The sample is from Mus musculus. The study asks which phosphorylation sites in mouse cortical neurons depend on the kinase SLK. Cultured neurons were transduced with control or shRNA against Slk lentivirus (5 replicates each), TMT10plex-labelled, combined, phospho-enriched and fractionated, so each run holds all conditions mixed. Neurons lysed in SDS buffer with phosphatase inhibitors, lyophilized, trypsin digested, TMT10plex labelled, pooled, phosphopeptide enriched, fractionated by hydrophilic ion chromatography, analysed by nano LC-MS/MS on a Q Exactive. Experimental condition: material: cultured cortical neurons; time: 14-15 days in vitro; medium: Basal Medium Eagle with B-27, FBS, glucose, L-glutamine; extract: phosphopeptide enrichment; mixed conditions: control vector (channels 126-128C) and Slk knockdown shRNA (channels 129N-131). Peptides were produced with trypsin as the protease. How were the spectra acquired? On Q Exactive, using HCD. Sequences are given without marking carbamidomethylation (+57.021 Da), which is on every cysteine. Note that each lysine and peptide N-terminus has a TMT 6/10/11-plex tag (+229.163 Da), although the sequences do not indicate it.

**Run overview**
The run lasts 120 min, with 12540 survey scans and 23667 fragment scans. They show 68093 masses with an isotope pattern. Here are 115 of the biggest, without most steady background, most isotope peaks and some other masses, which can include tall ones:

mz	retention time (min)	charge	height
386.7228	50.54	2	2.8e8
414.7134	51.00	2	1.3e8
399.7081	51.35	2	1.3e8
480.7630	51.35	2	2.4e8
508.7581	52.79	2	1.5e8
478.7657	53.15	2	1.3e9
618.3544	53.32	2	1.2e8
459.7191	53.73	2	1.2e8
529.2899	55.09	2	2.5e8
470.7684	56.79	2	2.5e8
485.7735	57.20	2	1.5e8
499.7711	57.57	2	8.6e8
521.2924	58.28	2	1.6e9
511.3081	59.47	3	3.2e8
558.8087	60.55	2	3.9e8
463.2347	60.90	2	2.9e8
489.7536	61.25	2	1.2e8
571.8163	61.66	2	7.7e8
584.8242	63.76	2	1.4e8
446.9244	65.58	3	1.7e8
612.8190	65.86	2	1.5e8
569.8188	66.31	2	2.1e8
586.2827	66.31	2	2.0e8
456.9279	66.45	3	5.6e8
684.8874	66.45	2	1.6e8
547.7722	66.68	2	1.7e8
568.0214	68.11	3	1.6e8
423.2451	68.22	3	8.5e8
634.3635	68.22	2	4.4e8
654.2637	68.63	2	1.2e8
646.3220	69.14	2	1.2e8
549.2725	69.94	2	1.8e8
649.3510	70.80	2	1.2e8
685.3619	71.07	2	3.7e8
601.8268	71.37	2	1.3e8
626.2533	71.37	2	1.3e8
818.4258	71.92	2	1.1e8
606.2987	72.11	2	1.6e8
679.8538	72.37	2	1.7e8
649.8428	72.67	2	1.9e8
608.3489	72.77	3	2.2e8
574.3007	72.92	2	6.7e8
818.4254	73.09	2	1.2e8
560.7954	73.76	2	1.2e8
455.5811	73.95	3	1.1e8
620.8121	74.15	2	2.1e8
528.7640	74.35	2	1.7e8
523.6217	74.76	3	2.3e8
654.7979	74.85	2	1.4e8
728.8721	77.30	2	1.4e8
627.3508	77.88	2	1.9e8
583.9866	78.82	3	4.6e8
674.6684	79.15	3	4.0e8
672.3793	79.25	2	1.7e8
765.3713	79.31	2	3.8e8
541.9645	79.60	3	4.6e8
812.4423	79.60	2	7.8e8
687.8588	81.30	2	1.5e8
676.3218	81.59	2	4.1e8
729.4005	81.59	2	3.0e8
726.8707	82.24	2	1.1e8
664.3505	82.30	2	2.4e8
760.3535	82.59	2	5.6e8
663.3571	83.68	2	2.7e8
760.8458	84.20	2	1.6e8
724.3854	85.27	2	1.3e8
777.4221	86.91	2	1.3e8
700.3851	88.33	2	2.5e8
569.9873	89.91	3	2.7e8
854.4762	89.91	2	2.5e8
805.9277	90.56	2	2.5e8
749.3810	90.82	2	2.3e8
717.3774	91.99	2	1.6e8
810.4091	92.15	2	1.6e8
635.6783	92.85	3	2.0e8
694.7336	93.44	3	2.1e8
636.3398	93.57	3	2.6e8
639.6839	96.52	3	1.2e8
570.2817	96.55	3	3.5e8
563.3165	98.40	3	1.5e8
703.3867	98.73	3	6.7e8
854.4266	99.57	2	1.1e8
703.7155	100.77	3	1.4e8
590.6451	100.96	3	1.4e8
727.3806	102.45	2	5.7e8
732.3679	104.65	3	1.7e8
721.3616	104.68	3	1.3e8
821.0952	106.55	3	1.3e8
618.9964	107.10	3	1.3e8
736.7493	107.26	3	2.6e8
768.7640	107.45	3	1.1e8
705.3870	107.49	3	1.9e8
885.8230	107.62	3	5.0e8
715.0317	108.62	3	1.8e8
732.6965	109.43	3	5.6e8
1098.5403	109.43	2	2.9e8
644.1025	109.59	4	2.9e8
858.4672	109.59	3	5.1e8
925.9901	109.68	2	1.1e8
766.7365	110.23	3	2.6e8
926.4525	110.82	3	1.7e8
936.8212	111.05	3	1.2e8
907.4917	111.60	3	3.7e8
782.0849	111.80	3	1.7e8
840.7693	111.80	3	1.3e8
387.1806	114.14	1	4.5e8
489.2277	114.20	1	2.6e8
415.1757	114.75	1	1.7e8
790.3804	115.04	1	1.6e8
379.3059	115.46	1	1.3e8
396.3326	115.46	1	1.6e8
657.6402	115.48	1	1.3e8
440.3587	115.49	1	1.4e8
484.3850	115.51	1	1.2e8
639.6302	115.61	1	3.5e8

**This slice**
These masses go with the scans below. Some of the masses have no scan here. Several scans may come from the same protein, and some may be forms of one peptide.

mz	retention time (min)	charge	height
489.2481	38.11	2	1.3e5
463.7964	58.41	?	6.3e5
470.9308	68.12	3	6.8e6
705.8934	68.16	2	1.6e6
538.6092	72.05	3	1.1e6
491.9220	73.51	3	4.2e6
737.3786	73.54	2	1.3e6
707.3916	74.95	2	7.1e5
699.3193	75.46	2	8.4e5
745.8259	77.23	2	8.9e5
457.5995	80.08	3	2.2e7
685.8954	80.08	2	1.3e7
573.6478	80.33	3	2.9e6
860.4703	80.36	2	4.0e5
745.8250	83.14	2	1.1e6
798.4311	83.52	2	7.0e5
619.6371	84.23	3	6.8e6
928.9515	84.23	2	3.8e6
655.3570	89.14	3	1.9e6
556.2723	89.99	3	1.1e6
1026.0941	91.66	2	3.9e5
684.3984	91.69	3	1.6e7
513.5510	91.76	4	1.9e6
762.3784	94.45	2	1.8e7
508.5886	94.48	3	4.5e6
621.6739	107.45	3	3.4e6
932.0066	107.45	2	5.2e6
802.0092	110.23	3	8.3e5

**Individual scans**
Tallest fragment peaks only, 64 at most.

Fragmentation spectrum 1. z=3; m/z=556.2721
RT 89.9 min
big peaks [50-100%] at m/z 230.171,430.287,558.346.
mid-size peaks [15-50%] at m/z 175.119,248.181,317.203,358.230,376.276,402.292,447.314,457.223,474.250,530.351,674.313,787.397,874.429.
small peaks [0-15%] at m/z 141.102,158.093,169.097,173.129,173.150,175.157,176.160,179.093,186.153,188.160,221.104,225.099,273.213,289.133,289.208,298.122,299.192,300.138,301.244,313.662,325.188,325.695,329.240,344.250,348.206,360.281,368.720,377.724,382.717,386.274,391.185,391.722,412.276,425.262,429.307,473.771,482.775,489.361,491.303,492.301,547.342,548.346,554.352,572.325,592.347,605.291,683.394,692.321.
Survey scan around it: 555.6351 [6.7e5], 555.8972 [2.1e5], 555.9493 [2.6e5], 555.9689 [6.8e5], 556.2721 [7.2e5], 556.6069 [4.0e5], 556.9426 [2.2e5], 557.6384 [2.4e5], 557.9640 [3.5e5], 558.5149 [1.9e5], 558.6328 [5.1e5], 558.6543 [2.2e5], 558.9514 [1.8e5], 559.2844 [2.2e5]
Peak assignments: 141.102 internal PA-28, 158.093 y1-17, 169.097 internal PA, 175.119 y1, 225.099 internal HS, 230.171 cleaved tag, 289.133 y2-17, 289.208 a1, 300.138 internal MPA, 317.203 b1, 348.206 b4(2+), 382.717 b5-18(2+), 391.722 b5(2+), 402.292 a2, 412.276 b2-18, 430.287 b2, 457.223 y4-17, 474.250 y4, 482.775 b7-98(2+), 530.351 a3, 558.346 b3, 605.291 y5, 674.313 y6-98, 787.397 y7-98, 874.429 y8-98
Top hit: SIQHSIS[Phospho]MPAMR
Reliability: 0.85
Lower-ranked matches: SIQHS[Phospho]ISMPAMR, 0.10
From: Isoform 3 of Tumor protein D52 (Tpd52, Q62393-3) (or a close relative)

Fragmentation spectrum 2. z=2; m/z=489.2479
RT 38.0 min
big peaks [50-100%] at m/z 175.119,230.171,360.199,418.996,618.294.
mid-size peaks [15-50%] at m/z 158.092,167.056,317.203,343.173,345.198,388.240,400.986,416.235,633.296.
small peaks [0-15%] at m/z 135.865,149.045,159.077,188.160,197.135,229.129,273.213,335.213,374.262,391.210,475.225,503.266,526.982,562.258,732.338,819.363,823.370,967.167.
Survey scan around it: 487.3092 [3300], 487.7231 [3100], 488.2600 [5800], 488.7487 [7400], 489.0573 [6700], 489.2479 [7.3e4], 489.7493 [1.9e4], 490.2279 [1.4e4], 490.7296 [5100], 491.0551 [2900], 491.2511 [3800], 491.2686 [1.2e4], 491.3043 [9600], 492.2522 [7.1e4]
Peak assignments: 158.092 y1-17, 159.077 internal AS, 175.119 y1, 229.129 y2-17, 230.171 cleaved tag, 317.203 a1, 343.173 y3-17, 345.198 b1, 360.199 y3, 388.240 a2, 416.235 b2, 475.225 y4, 503.266 b3, 562.258 y5, 618.294 b4, 633.296 y6, 732.338 b5
Top hit: DASDNAR
Reliability: 0.99
From: BDNF/NT-3 growth factors receptor (Ntrk2, P15209)

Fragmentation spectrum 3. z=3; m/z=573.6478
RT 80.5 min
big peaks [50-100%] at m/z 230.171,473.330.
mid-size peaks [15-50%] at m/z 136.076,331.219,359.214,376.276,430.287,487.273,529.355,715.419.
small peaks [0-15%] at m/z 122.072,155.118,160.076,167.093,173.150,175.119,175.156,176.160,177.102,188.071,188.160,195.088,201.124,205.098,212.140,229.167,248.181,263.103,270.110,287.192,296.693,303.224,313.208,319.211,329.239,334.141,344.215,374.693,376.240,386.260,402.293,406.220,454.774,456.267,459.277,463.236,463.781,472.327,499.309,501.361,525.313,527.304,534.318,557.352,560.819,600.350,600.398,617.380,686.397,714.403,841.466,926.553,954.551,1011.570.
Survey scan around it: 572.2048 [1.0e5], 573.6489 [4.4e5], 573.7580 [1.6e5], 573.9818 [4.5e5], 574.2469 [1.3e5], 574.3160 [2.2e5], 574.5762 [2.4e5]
Peak assignments: 167.093 internal GH-28, 195.088 internal GH, 230.171 cleaved tag, 303.224 a1, 331.219 b1, 376.276 y1, 402.293 a2, 430.287 b2, 473.330 y2, 501.361 a3, 529.355 b3, 600.398 b4, 715.419 b5, 841.466 b7-98, 954.551 b8-98, 1011.570 b9-98
Top hit: TVVADGS[Phospho]LGHPK
Reliability: 0.99
From: Isoform 7 of PALM2-AKAP2 fusion protein (Pakap, O54931-7)

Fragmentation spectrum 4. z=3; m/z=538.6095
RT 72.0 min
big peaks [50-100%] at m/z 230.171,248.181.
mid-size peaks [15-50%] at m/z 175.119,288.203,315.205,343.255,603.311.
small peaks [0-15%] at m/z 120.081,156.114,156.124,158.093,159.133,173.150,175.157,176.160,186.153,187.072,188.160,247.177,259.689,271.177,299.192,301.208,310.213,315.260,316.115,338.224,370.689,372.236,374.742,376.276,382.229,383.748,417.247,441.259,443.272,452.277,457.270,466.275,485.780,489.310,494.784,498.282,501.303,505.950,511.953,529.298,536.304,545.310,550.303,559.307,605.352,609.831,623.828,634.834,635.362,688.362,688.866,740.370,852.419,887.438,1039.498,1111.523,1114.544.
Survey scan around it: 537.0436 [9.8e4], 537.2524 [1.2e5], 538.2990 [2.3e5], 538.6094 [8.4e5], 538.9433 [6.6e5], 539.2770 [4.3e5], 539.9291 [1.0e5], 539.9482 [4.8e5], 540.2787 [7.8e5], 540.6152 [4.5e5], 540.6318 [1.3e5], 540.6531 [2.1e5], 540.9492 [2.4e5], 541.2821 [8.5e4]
Peak assignments: nothing assigned
Top hit: none found

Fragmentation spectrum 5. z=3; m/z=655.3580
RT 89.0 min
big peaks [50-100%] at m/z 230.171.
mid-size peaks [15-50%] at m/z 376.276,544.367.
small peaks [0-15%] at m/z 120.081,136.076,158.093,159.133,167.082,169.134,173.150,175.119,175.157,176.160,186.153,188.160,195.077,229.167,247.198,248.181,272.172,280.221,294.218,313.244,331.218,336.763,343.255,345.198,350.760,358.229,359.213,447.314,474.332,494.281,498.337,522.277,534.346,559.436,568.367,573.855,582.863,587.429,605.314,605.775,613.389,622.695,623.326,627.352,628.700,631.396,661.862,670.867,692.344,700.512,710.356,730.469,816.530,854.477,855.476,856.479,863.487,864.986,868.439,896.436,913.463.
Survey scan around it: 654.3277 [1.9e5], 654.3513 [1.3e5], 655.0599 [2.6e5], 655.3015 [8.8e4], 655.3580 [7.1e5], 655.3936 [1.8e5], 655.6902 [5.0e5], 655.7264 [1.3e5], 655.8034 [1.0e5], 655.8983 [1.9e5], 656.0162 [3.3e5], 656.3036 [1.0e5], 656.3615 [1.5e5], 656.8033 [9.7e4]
Peak assignments: 136.076 imm(Y), 230.171 cleaved tag, 331.218 a1, 359.213 b1, 376.276 y1, 447.314 y2, 494.281 a2, 522.277 b2, 544.367 y3, 605.314 b3-18, 613.389 y4-98, 622.695 precursor-98(3+), 623.326 b3, 627.352 b6(2+), 661.862 b7-98(2+), 692.344 b4-18, 710.356 b4, 868.439 a5, 896.436 b5
Top hit: EYTSWKS[Phospho]PAK
Reliability: 0.99
From: Dystrobrevin alpha (Dtna, Q9D2N4)

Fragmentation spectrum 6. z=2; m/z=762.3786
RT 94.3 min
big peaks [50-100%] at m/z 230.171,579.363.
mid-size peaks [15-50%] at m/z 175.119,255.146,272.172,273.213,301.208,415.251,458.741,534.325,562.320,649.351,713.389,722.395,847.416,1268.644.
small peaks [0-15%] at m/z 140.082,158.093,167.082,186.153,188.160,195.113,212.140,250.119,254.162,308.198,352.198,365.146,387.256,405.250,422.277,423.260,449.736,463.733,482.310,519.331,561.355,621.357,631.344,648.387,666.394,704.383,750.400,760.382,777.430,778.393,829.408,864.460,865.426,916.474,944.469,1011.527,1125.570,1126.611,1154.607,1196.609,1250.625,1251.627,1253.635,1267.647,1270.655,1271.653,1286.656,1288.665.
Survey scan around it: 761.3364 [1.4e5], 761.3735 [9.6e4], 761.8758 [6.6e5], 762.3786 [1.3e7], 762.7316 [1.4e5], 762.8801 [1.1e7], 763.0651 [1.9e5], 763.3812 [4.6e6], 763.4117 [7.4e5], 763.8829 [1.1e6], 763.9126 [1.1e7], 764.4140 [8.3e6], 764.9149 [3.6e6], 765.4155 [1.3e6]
Peak assignments: 158.093 y1-17, 175.119 y1, 195.113 internal PP, 230.171 cleaved tag, 254.162 y2-18, 255.146 y2-17, 272.172 y2, 273.213 a1, 301.208 b1, 308.198 internal PPL, 387.256 a2, 405.250 internal PPLP, 415.251 b2, 482.310 y4, 534.325 a3, 562.320 b3, 579.363 y5, 621.357 a4, 631.344 b4-18, 648.387 y6-98, 649.351 b4, 713.389 precursor-98(2+), 750.400 a5, 760.382 b5-18, 777.430 y7-98, 778.393 b5, 847.416 b6-98, 864.460 y8-98, 944.469 b7-98, 1011.527 y9-98, 1125.570 y10-98, 1154.607 b9-98
Top hit: ANFSES[Phospho]PPLPR
Reliability: 0.99
From: Proline rich 36 (Prr36, E9PV26)

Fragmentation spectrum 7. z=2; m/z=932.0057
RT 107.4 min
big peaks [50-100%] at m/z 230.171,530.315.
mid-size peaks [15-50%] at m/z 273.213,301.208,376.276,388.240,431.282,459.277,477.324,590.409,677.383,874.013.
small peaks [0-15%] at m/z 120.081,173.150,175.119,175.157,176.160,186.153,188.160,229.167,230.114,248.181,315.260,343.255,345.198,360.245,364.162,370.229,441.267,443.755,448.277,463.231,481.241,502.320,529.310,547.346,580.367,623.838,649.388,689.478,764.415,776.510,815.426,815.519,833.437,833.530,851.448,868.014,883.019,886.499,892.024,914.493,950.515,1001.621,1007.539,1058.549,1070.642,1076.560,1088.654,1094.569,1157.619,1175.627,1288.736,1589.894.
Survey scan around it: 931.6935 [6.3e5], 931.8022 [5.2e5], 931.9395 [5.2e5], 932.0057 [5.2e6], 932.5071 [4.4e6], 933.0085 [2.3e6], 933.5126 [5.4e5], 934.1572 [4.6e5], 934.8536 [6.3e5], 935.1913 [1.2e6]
Peak assignments: 120.081 imm(F), 230.114 internal SAA, 230.171 cleaved tag, 273.213 a1, 301.208 b1, 360.245 a2, 370.229 b2-18, 376.276 y1, 388.240 b2, 431.282 a3, 441.267 b3-18, 459.277 b3, 477.324 y2, 502.320 a4, 530.315 b4, 590.409 y3, 649.388 a5, 677.383 b5, 689.478 y4, 764.415 b6, 815.519 y6-98, 833.437 b7-18, 851.448 b7, 883.019 precursor-98(2+), 950.515 b8, 1001.621 y8-98, 1007.539 b9, 1076.560 b10-98, 1088.654 y9-98, 1175.627 b11-98
Top hit: ASAAFSSVGS[Phospho]VITK
Reliability: 0.80
Lower-ranked matches: ASAAFSS[Phospho]VGSVITK, 0.20
From: Isoform 3 of Tumor protein D52 (Tpd52, Q62393-3) (or a close relative)

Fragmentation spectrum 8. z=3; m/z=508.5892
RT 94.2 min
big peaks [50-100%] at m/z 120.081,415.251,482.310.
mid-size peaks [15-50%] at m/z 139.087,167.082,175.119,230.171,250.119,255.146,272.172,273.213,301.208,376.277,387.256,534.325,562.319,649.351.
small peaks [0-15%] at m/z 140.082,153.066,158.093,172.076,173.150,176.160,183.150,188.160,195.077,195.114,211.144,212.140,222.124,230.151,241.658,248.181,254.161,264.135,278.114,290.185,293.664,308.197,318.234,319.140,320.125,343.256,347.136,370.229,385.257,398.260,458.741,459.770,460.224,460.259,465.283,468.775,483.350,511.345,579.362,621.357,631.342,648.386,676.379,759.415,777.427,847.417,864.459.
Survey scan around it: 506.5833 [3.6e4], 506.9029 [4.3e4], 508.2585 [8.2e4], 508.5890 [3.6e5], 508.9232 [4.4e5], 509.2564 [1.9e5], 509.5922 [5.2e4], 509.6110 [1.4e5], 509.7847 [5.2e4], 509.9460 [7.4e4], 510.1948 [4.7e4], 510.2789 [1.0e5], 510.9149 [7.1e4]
Same neutral mass as scan 6, in a different charge state and at about the same time. Shared peaks include that scan's b1, b2, b3, b4, y1, y2, y4 and y5.
Peak assignments: 120.081 imm(F), 158.093 y1-17, 175.119 y1, 183.150 internal PL-28, 195.114 internal PP, 211.144 internal PL, 230.171 cleaved tag, 241.658 y4(2+), 254.161 y2-18, 255.146 y2-17, 272.172 y2, 273.213 a1, 290.185 y5(2+), 301.208 b1, 308.197 internal PPL, 385.257 y3, 387.256 a2, 415.251 b2, 465.283 y4-17, 482.310 y4, 534.325 a3, 562.319 b3, 579.362 y5, 621.357 a4, 631.342 b4-18, 648.386 y6-98, 649.351 b4, 777.427 y7-98, 847.417 b6-98, 864.459 y8-98
Top hit: ANFSES[Phospho]PPLPR
Reliability: 0.99
From: Proline rich 36 (Prr36, E9PV26)

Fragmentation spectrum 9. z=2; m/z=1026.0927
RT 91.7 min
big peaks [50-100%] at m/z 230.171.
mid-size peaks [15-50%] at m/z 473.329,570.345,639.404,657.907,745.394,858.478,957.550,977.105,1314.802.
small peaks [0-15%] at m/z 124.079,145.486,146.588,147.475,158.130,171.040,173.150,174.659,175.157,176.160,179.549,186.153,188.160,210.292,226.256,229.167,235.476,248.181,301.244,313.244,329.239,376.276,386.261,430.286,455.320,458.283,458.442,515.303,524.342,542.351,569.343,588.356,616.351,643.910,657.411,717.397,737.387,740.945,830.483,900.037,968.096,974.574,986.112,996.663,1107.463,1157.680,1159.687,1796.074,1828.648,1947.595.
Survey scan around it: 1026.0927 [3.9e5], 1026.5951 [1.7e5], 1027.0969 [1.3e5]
Peak assignments: 230.171 cleaved tag, 301.244 a1, 329.239 b1, 376.276 y1, 430.286 a2, 455.320 y2-18, 458.283 b2, 473.329 y2, 515.303 b3, 542.351 y3-98, 588.356 y6-18(2+), 616.351 b4, 639.404 y4-98, 657.907 b8(2+), 717.397 a5, 737.387 y4, 740.945 b10-98(2+), 745.394 b5, 830.483 a6, 858.478 b6, 957.550 b7, 977.105 precursor-98(2+), 996.663 y5-98, 1314.802 b8
Top hit: VEGTEIVKPS[Phospho]PK
Reliability: 0.99
From: E3 ubiquitin-protein ligase RBBP6 (Rbbp6, P97868)

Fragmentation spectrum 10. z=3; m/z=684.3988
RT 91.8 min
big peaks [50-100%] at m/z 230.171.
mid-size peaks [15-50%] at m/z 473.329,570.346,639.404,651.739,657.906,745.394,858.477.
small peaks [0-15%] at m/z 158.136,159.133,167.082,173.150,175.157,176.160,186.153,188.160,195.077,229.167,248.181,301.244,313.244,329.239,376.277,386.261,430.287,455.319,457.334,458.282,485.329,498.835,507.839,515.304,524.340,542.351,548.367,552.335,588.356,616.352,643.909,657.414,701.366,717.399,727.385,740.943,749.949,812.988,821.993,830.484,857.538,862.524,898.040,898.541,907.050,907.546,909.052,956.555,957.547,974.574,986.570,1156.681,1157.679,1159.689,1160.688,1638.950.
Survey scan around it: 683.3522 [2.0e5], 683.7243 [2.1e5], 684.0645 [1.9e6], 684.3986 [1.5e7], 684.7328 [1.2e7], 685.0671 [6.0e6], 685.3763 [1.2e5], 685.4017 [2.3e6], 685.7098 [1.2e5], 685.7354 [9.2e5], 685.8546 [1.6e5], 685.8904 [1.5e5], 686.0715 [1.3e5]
Same neutral mass as scan 9, at another charge and at about the same time. Shared peaks include that scan's b3, b4, b5, b6, b7, b8(2+), y1 and y2.
Peak assignments: 230.171 cleaved tag, 301.244 a1, 329.239 b1, 376.277 y1, 430.287 a2, 455.319 y2-18, 457.334 internal VK, 458.282 b2, 473.329 y2, 498.835 y5-98(2+), 515.304 b3, 542.351 y3-98, 548.367 y6-98(2+), 588.356 y6-18(2+), 616.352 b4, 639.404 y4-98, 651.739 precursor-98(3+), 657.906 b8(2+), 717.399 a5, 727.385 b5-18, 740.943 b10-98(2+), 745.394 b5, 812.988 y11-98(2+), 830.484 a6, 858.477 b6, 957.547 b7
Top hit: VEGTEIVKPS[Phospho]PK
Reliability: 0.99
From: E3 ubiquitin-protein ligase RBBP6 (Rbbp6, P97868)

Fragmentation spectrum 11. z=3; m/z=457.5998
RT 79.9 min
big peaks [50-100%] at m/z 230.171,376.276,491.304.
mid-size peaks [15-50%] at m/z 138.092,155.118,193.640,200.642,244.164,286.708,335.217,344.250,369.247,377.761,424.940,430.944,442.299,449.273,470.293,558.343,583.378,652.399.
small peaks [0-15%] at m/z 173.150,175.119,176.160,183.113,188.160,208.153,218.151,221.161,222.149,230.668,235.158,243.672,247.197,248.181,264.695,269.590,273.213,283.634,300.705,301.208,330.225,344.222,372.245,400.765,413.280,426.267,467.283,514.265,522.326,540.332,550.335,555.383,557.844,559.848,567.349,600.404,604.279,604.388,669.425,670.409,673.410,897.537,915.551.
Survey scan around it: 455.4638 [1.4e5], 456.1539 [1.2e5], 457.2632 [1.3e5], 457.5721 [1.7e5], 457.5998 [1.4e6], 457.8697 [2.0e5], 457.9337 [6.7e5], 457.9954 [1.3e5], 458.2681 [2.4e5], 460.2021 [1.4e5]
Peak assignments: 193.640 b1(2+), 230.171 cleaved tag, 235.158 b2-18(2+), 244.164 b2(2+), 300.705 b3(2+), 335.217 b4-98(2+), 376.276 y1, 424.940 precursor-98(3+), 449.273 b6-98(2+), 470.293 b2-17, 491.304 y2, 583.378 b3-17, 600.404 b3, 604.388 y3, 669.425 b4-98, 673.410 y4-98, 897.537 b6-98
Top hit: RTLS[Phospho]IDK
Reliability: 0.85
Lower-ranked matches: RTIS[Phospho]LDK, 0.15
From: ATP-dependent 6-phosphofructokinase, liver type (Pfkl, P12382) (or a close relative)

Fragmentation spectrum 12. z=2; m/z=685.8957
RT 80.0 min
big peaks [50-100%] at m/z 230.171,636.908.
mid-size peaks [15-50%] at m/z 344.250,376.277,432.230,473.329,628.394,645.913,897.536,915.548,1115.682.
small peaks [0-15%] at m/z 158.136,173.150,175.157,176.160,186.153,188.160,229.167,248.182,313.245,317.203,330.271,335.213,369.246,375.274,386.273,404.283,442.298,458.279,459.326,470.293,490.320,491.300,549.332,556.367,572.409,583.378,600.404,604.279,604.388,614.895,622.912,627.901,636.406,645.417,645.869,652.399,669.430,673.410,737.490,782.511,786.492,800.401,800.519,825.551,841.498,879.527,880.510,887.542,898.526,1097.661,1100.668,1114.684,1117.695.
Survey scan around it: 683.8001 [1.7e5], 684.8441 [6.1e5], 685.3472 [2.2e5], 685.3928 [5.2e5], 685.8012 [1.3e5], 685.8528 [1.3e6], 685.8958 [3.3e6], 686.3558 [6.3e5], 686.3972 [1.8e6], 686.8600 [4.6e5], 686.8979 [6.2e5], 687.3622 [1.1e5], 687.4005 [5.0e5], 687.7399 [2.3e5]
The same neutral mass as scan 11, at another charge and at about the same time. Shared peaks include scan 11's b3, y1, y2 and y3.
Peak assignments: 230.171 cleaved tag, 335.213 b4-98(2+), 376.277 y1, 386.273 b1, 432.230 b5-17(2+), 459.326 a2, 470.293 b2-17, 491.300 y2, 572.409 a3, 583.378 b3-17, 600.404 b3, 604.388 y3, 636.908 precursor-98(2+), 669.430 b4-98, 673.410 y4-98, 782.511 b5-98, 786.492 y5-98, 887.542 y6-98, 897.536 b6-98
Top hit: RTLS[Phospho]IDK
Reliability: 0.95
From: ATP-dependent 6-phosphofructokinase, liver type (Pfkl, P12382) (or a close relative)

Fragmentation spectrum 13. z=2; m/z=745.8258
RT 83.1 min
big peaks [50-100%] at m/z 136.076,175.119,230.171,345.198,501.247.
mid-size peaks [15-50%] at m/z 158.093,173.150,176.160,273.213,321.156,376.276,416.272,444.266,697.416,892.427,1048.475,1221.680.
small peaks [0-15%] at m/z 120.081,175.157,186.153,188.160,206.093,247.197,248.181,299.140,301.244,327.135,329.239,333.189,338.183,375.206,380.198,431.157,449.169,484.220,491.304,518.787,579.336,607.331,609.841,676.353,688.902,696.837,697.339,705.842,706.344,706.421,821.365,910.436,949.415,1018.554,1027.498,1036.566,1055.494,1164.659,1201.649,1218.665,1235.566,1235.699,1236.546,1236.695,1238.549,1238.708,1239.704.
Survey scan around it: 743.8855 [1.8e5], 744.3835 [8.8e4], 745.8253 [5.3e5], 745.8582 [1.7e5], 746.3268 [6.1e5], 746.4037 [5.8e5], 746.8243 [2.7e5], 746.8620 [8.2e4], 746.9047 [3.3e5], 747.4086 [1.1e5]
Peak assignments: 136.076 imm(Y), 158.093 y1-17, 175.119 y1, 230.171 cleaved tag, 299.140 internal YY-28, 321.156 y2-17, 327.135 internal YY, 338.183 y2, 345.198 b1, 416.272 a2, 444.266 b2, 484.220 y3-17, 501.247 y3, 579.336 a3, 607.331 b3, 676.353 b4-98, 696.837 precursor-98(2+), 697.339 precursor-98(2+) isotope, 892.427 b6-98, 949.415 y7-98, 1048.475 y8-98, 1055.494 b7-98
Top hit: DVYS[Phospho]TDYYR
Reliability: 0.75
Lower-ranked matches: DVYST[Phospho]DYYR, 0.25
From: BDNF/NT-3 growth factors receptor (Ntrk2, P15209) (or a close relative)

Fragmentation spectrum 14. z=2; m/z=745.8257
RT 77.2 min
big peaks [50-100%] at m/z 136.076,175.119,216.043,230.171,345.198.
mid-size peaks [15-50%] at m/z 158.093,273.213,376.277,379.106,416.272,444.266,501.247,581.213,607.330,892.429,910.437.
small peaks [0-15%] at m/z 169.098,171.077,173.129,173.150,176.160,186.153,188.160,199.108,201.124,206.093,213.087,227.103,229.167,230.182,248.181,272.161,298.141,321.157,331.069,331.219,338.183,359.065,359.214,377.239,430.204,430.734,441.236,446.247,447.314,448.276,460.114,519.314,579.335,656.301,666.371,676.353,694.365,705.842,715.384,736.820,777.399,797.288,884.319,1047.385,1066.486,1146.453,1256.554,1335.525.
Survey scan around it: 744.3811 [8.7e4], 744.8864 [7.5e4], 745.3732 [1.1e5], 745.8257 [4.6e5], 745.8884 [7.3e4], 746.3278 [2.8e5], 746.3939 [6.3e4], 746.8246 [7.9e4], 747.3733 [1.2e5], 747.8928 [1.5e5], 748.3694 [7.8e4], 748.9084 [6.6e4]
Peak assignments: 136.076 imm(Y), 158.093 y1-17, 175.119 y1, 216.043 imm(Y(ph)), 230.171 cleaved tag, 321.157 y2-17, 331.069 internal DY[Phospho]-28, 338.183 y2, 345.198 b1, 359.065 internal DY[Phospho], 416.272 a2, 444.266 b2, 460.114 internal TDY[Phospho], 579.335 a3, 581.213 y3, 607.330 b3, 666.371 a4, 676.353 b4-18, 694.365 b4, 736.820 precursor-18(2+), 777.399 b5-18, 797.288 y5, 884.319 y6, 892.429 b6-18, 910.437 b6, 1047.385 y7, 1146.453 y8
Top hit: DVYSTDY[Phospho]YR
Reliability: 0.98
From: BDNF/NT-3 growth factors receptor (Ntrk2, P15209) (or a close relative)

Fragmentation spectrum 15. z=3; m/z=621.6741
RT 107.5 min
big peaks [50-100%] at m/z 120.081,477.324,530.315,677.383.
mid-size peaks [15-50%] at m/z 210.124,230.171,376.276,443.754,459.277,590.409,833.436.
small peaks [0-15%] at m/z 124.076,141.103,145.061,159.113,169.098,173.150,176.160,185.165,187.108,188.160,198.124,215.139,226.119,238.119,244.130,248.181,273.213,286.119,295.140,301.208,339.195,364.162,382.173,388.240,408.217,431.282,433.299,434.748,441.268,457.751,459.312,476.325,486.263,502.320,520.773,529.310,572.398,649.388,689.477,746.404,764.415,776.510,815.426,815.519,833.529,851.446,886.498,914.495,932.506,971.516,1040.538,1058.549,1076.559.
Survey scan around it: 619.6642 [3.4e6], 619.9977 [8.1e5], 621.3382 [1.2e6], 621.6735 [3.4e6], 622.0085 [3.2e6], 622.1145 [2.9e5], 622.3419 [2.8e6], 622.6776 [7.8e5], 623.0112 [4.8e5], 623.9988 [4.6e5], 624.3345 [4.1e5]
Peak assignments: 120.081 imm(F), 145.061 internal GS, 159.113 internal SV-28, 169.098 internal SV-18, 187.108 internal SV, 215.139 internal IT, 226.119 internal VGS-18, 230.171 cleaved tag, 244.130 internal VGS, 273.213 a1, 301.208 b1, 376.276 y1, 388.240 b2, 431.282 a3, 441.268 b3-18, 459.277 b3, 459.312 y2-18, 477.324 y2, 502.320 a4, 530.315 b4, 572.398 y3-18, 590.409 y3, 649.388 a5, 677.383 b5, 689.477 y4, 746.404 b6-18, 764.415 b6, 776.510 y5, 815.519 y6-18, 833.436 b7-98, 833.529 y6, 932.506 b8-98, 1076.559 b10-98
Top hit: ASAAFSS[Phospho]VGSVITK
Reliability: 0.95
From: Isoform 3 of Tumor protein D52 (Tpd52, Q62393-3) (or a close relative)

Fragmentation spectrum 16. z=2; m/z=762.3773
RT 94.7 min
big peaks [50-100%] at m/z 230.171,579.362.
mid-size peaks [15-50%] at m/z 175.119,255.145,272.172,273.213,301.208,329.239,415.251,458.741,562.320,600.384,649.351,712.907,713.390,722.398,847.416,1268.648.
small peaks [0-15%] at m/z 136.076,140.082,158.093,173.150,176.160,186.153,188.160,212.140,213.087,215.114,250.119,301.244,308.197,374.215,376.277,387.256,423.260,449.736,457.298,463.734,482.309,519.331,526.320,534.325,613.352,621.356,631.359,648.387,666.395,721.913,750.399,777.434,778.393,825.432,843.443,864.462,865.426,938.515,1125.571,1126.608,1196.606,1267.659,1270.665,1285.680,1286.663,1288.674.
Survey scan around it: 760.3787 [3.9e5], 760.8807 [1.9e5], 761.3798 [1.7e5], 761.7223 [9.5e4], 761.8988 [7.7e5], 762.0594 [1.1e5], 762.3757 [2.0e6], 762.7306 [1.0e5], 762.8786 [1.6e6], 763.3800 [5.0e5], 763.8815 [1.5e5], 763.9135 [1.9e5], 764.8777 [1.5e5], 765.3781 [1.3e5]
The same precursor as scan 6 and at about the same time. Recurring here: that scan's b2, b3, b4, b5, y1, y2, y4 and y5.
Peak assignments: 158.093 y1-17, 175.119 y1, 230.171 cleaved tag, 255.145 y2-17, 272.172 y2, 273.213 a1, 301.208 b1, 308.197 internal PPL, 387.256 a2, 415.251 b2, 482.309 y4, 534.325 a3, 562.320 b3, 579.362 y5, 621.356 a4, 648.387 y6-98, 649.351 b4, 713.390 precursor-98(2+), 750.399 a5, 777.434 y7-98, 778.393 b5, 847.416 b6-98, 864.462 y8-98, 1125.571 y10-98
Top hit: ANFSES[Phospho]PPLPR
Reliability: 0.99
From: Proline rich 36 (Prr36, E9PV26)

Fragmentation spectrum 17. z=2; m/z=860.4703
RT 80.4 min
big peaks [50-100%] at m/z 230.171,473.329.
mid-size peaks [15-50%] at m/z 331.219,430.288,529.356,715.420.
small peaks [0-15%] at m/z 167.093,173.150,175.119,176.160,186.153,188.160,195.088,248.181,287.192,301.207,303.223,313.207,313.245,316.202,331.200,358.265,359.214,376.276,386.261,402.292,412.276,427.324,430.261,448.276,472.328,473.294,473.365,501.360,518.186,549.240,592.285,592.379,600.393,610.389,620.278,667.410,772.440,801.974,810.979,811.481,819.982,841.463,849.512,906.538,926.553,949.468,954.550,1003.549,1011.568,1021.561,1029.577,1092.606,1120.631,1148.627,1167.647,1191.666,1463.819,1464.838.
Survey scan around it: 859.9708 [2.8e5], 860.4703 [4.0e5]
Peak assignments: 167.093 internal GH-28, 195.088 internal GH, 230.171 cleaved tag, 303.223 a1, 331.219 b1, 358.265 y1-18, 376.276 y1, 402.292 a2, 412.276 b2-18, 430.288 b2, 473.329 y2, 501.360 a3, 529.356 b3, 592.379 y3-18, 600.393 b4, 610.389 y3, 667.410 y4, 715.420 b5, 772.440 b6, 810.979 precursor-98(2+), 811.481 precursor-98(2+) isotope, 841.463 b7-98, 849.512 y6-98, 906.538 y7-98, 954.550 b8-98, 1011.568 b9-98, 1021.561 y8-98, 1092.606 y9-98, 1148.627 b10-98, 1191.666 y10-98
Top hit: TVVADGS[Phospho]LGHPK via the M+1 peak
Reliability: 0.99
From: Isoform 7 of PALM2-AKAP2 fusion protein (Pakap, O54931-7)

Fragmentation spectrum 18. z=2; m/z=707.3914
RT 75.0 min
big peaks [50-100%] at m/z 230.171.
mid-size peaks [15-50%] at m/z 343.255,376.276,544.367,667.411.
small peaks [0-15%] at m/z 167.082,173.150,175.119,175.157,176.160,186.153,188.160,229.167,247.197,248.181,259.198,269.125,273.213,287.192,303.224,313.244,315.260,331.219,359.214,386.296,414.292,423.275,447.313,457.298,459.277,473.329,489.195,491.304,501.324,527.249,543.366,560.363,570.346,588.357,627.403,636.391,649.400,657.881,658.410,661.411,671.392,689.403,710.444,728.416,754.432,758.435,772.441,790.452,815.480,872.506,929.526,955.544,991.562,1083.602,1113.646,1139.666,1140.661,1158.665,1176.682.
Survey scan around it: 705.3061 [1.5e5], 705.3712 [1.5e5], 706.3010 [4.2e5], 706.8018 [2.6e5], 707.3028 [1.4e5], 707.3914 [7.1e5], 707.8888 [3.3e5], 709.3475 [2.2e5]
Peak assignments: 230.171 cleaved tag, 315.260 a1, 343.255 b1, 376.276 y1, 386.296 a2, 414.292 b2, 447.313 y2, 473.329 a3, 501.324 b3, 544.367 y3, 560.363 a4, 570.346 b4-18, 588.357 b4, 627.403 y4-98, 658.410 precursor-98(2+), 661.411 a5, 671.392 b5-18, 689.403 b5, 772.441 b6-98, 815.480 y6-98
Top hit: IASSTT[Phospho]PAK
Reliability: 0.98
From: E3 ubiquitin-protein ligase RBBP6 (Rbbp6, P97868)

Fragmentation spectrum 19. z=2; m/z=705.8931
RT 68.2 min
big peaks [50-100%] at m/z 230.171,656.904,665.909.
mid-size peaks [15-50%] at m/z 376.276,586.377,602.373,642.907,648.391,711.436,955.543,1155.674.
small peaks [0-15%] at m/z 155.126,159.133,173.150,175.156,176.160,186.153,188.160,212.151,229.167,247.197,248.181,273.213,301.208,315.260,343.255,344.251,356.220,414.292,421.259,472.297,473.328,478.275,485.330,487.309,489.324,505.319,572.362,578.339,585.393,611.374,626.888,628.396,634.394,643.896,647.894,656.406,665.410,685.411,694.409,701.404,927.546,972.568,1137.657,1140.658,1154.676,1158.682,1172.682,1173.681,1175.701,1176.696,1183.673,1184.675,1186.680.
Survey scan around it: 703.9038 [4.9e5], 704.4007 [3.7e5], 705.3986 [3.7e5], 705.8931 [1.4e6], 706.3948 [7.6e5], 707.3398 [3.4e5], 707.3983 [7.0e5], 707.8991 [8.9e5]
Peak assignments: 230.171 cleaved tag, 315.260 a1, 343.255 b1, 356.220 b4-98(2+), 376.276 y1, 421.259 y5-98(2+), 472.297 b2, 487.309 y2-18, 505.319 y2, 602.373 y3, 611.374 b3-17, 628.396 b3, 656.904 precursor-98(2+), 685.411 y4-98, 711.436 b4-98
Top hit: LERT[Phospho]PEK
Reliability: 0.99
From: E3 ubiquitin-protein ligase RBBP6 (Rbbp6, P97868)

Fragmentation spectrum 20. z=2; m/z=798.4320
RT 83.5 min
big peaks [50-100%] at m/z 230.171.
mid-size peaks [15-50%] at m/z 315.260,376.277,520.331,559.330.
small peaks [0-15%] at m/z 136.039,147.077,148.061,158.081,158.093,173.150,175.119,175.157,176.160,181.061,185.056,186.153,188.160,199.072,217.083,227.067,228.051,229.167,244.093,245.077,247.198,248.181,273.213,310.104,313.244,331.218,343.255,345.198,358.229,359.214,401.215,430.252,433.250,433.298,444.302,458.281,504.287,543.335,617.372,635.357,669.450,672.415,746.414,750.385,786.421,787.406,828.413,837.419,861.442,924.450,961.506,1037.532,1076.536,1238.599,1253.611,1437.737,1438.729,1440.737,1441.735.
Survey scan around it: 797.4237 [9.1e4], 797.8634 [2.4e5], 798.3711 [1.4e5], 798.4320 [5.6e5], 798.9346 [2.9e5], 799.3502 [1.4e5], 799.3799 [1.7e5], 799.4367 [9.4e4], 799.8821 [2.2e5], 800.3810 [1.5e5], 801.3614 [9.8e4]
Peak assignments: 230.171 cleaved tag, 315.260 a1, 343.255 b1, 376.277 y1, 433.298 y2, 444.302 b2, 520.331 y3, 559.330 b3, 635.357 y4, 672.415 b4, 750.385 y5, 837.419 y6, 924.450 y7, 961.506 b7, 1037.532 y8, 1076.536 b8, 1253.611 y10
Top hit: ITN[Deamidated]ISSDDSGK
Reliability: 0.99
From: BDNF/NT-3 growth factors receptor (Ntrk2, P15209)

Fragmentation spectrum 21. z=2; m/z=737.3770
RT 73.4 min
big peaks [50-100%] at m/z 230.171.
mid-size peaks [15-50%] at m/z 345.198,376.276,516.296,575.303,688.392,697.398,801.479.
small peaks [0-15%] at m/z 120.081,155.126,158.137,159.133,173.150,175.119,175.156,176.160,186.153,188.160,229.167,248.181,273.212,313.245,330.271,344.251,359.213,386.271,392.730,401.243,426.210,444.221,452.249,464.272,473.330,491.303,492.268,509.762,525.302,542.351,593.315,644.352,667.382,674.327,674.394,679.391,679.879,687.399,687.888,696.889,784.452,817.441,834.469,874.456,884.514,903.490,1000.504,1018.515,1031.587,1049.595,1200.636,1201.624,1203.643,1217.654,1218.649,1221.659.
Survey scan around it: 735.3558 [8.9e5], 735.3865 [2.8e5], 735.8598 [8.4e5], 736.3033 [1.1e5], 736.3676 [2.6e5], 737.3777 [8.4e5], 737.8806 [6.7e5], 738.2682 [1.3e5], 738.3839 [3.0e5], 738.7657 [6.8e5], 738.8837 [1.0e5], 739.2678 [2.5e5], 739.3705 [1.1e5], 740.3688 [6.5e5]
Peak assignments: 120.081 imm(F), 230.171 cleaved tag, 345.198 b1, 376.276 y1, 392.730 y5-17(2+), 401.243 y5(2+), 426.210 internal PGRD, 464.272 a2, 491.303 y2, 492.268 b2, 516.296 y7-98(2+), 575.303 b3-98, 687.399 y4-17, 688.392 precursor-98(2+), 784.452 y5-17, 801.479 y5, 884.514 y6-98, 1000.504 b7-98, 1031.587 y7-98
Top hit: DFT[Phospho]PGRDK
Reliability: 0.90
From: E3 ubiquitin-protein ligase RBBP6 (Rbbp6, P97868)

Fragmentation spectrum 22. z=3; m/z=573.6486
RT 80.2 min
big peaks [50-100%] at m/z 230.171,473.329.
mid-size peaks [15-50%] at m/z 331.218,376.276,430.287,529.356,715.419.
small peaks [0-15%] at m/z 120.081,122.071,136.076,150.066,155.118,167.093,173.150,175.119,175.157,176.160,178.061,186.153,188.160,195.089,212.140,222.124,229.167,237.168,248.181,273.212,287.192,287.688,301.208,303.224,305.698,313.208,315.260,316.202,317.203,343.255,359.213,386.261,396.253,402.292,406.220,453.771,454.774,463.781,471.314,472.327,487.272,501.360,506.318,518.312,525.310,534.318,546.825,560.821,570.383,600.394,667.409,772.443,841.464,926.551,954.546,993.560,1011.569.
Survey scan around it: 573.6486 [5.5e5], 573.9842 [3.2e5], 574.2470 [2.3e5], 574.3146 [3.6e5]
Same precursor as scan 3 and at about the same time. Recurring here: that scan's b1, b2, b3, b4, b5, y1 and y2.
Peak assignments: 167.093 internal GH-28, 195.089 internal GH, 230.171 cleaved tag, 237.168 y2(2+), 303.224 a1, 305.698 y3(2+), 331.218 b1, 376.276 y1, 402.292 a2, 430.287 b2, 453.771 y7-98(2+), 473.329 y2, 501.360 a3, 529.356 b3, 600.394 b4, 667.409 y4, 715.419 b5, 772.443 b6, 841.464 b7-98, 954.546 b8-98, 1011.569 b9-98
Top hit: TVVADGS[Phospho]LGHPK
Reliability: 0.99
From: Isoform 7 of PALM2-AKAP2 fusion protein (Pakap, O54931-7)

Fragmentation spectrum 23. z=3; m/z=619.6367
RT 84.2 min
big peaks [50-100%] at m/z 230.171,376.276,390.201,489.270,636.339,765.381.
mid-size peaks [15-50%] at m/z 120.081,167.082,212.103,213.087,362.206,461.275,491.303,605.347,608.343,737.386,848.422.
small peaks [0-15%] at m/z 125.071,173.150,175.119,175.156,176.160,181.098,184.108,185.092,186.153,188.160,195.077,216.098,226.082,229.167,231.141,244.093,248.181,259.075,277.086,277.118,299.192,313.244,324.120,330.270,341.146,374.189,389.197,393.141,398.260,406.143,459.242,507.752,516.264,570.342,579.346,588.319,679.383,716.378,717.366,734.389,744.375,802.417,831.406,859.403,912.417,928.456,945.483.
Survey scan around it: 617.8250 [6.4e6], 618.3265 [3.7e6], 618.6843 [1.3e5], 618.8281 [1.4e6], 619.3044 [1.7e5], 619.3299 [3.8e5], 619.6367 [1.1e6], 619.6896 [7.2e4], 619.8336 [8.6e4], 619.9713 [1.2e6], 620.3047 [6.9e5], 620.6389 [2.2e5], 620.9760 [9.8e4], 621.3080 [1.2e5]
Peak assignments: 120.081 imm(F), 184.108 internal PN-28, 212.103 internal PN, 216.098 internal NE-28, 226.082 internal NE-18, 230.171 cleaved tag, 244.093 internal NE, 259.075 internal EM[Oxidation]-18, 277.086 internal EM[Oxidation], 277.118 internal FE, 341.146 internal PNE, 362.206 a1, 376.276 y1, 390.201 b1, 461.275 a2, 489.270 b2, 491.303 y2, 588.319 y3-17, 605.347 y3, 608.343 a3, 636.339 b3, 716.378 y4-18, 717.366 y4-17, 734.389 y4, 737.386 a4, 765.381 b4, 831.406 y5-17, 848.422 b5-64, 912.417 b5, 928.456 y6-17, 945.483 y6
Top hit: CVFEM[Oxidation]PNENDK
Reliability: 0.99
From: Vesicle-associated membrane protein-associated protein A (Vapa, Q9WV55)

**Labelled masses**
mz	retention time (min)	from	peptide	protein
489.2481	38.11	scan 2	DASDNAR	Ntrk2
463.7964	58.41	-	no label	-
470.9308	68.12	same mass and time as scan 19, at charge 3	LERT[Phospho]PEK	Rbbp6
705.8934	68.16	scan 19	LERT[Phospho]PEK	Rbbp6
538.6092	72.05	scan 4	no label	-
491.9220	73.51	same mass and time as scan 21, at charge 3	DFT[Phospho]PGRDK	Rbbp6
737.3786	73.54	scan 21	DFT[Phospho]PGRDK	Rbbp6
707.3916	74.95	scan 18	IASSTT[Phospho]PAK	Rbbp6
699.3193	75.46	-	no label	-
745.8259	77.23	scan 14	DVYSTDY[Phospho]YR	Ntrk2 (or a close relative)
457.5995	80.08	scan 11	RTLS[Phospho]IDK	Pfkl (or a close relative)
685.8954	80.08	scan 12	RTLS[Phospho]IDK	Pfkl (or a close relative)
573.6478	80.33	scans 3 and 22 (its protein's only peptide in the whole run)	TVVADGS[Phospho]LGHPK	Pakap (rests on one peptide)
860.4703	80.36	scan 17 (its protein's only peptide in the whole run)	TVVADGS[Phospho]LGHPK via the M+1 peak	Pakap (rests on one peptide)
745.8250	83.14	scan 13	DVYS[Phospho]TDYYR (site uncertain)	Ntrk2 (or a close relative)
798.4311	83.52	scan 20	ITN[Deamidated]ISSDDSGK	Ntrk2
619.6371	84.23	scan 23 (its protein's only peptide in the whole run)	CVFEM[Oxidation]PNENDK	Vapa (rests on one peptide)
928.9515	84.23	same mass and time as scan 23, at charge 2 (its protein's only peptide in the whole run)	CVFEM[Oxidation]PNENDK	Vapa (rests on one peptide)
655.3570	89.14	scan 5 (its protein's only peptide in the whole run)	EYTSWKS[Phospho]PAK	Dtna (rests on one peptide)
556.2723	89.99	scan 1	SIQHSIS[Phospho]MPAMR (site uncertain)	Tpd52 (or a close relative)
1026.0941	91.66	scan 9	VEGTEIVKPS[Phospho]PK	Rbbp6
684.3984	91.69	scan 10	VEGTEIVKPS[Phospho]PK	Rbbp6
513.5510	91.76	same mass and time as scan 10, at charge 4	VEGTEIVKPS[Phospho]PK	Rbbp6
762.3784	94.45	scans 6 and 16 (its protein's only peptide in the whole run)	ANFSES[Phospho]PPLPR	Prr36 (rests on one peptide)
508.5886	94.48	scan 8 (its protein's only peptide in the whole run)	ANFSES[Phospho]PPLPR	Prr36 (rests on one peptide)
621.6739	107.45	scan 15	ASAAFSS[Phospho]VGSVITK	Tpd52 (or a close relative)
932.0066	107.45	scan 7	ASAAFSSVGS[Phospho]VITK (site uncertain)	Tpd52 (or a close relative)
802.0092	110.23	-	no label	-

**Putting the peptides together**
- Scans 1, 7 and 15: 2 peptides of Isoform 3 of Tumor protein D52 (Tpd52, Q62393-3). These scans cover residues 110-123 and 132-143 of its 199 residues. Each could also come from a close relative.
- Scans 2, 13, 14 and 20: 3 peptides of BDNF/NT-3 growth factors receptor (Ntrk2, P15209). These scans cover residues 252-262, 575-581 and 699-707 of its 821 residues. 1 of the peptides could also come from a close relative.
- Scans 9, 10, 18, 19 and 21: 4 peptides of E3 ubiquitin-protein ligase RBBP6 (Rbbp6, P97868). These scans cover residues 1170-1181, 1191-1197, 1200-1208 and 1467-1474 of its 1790 residues.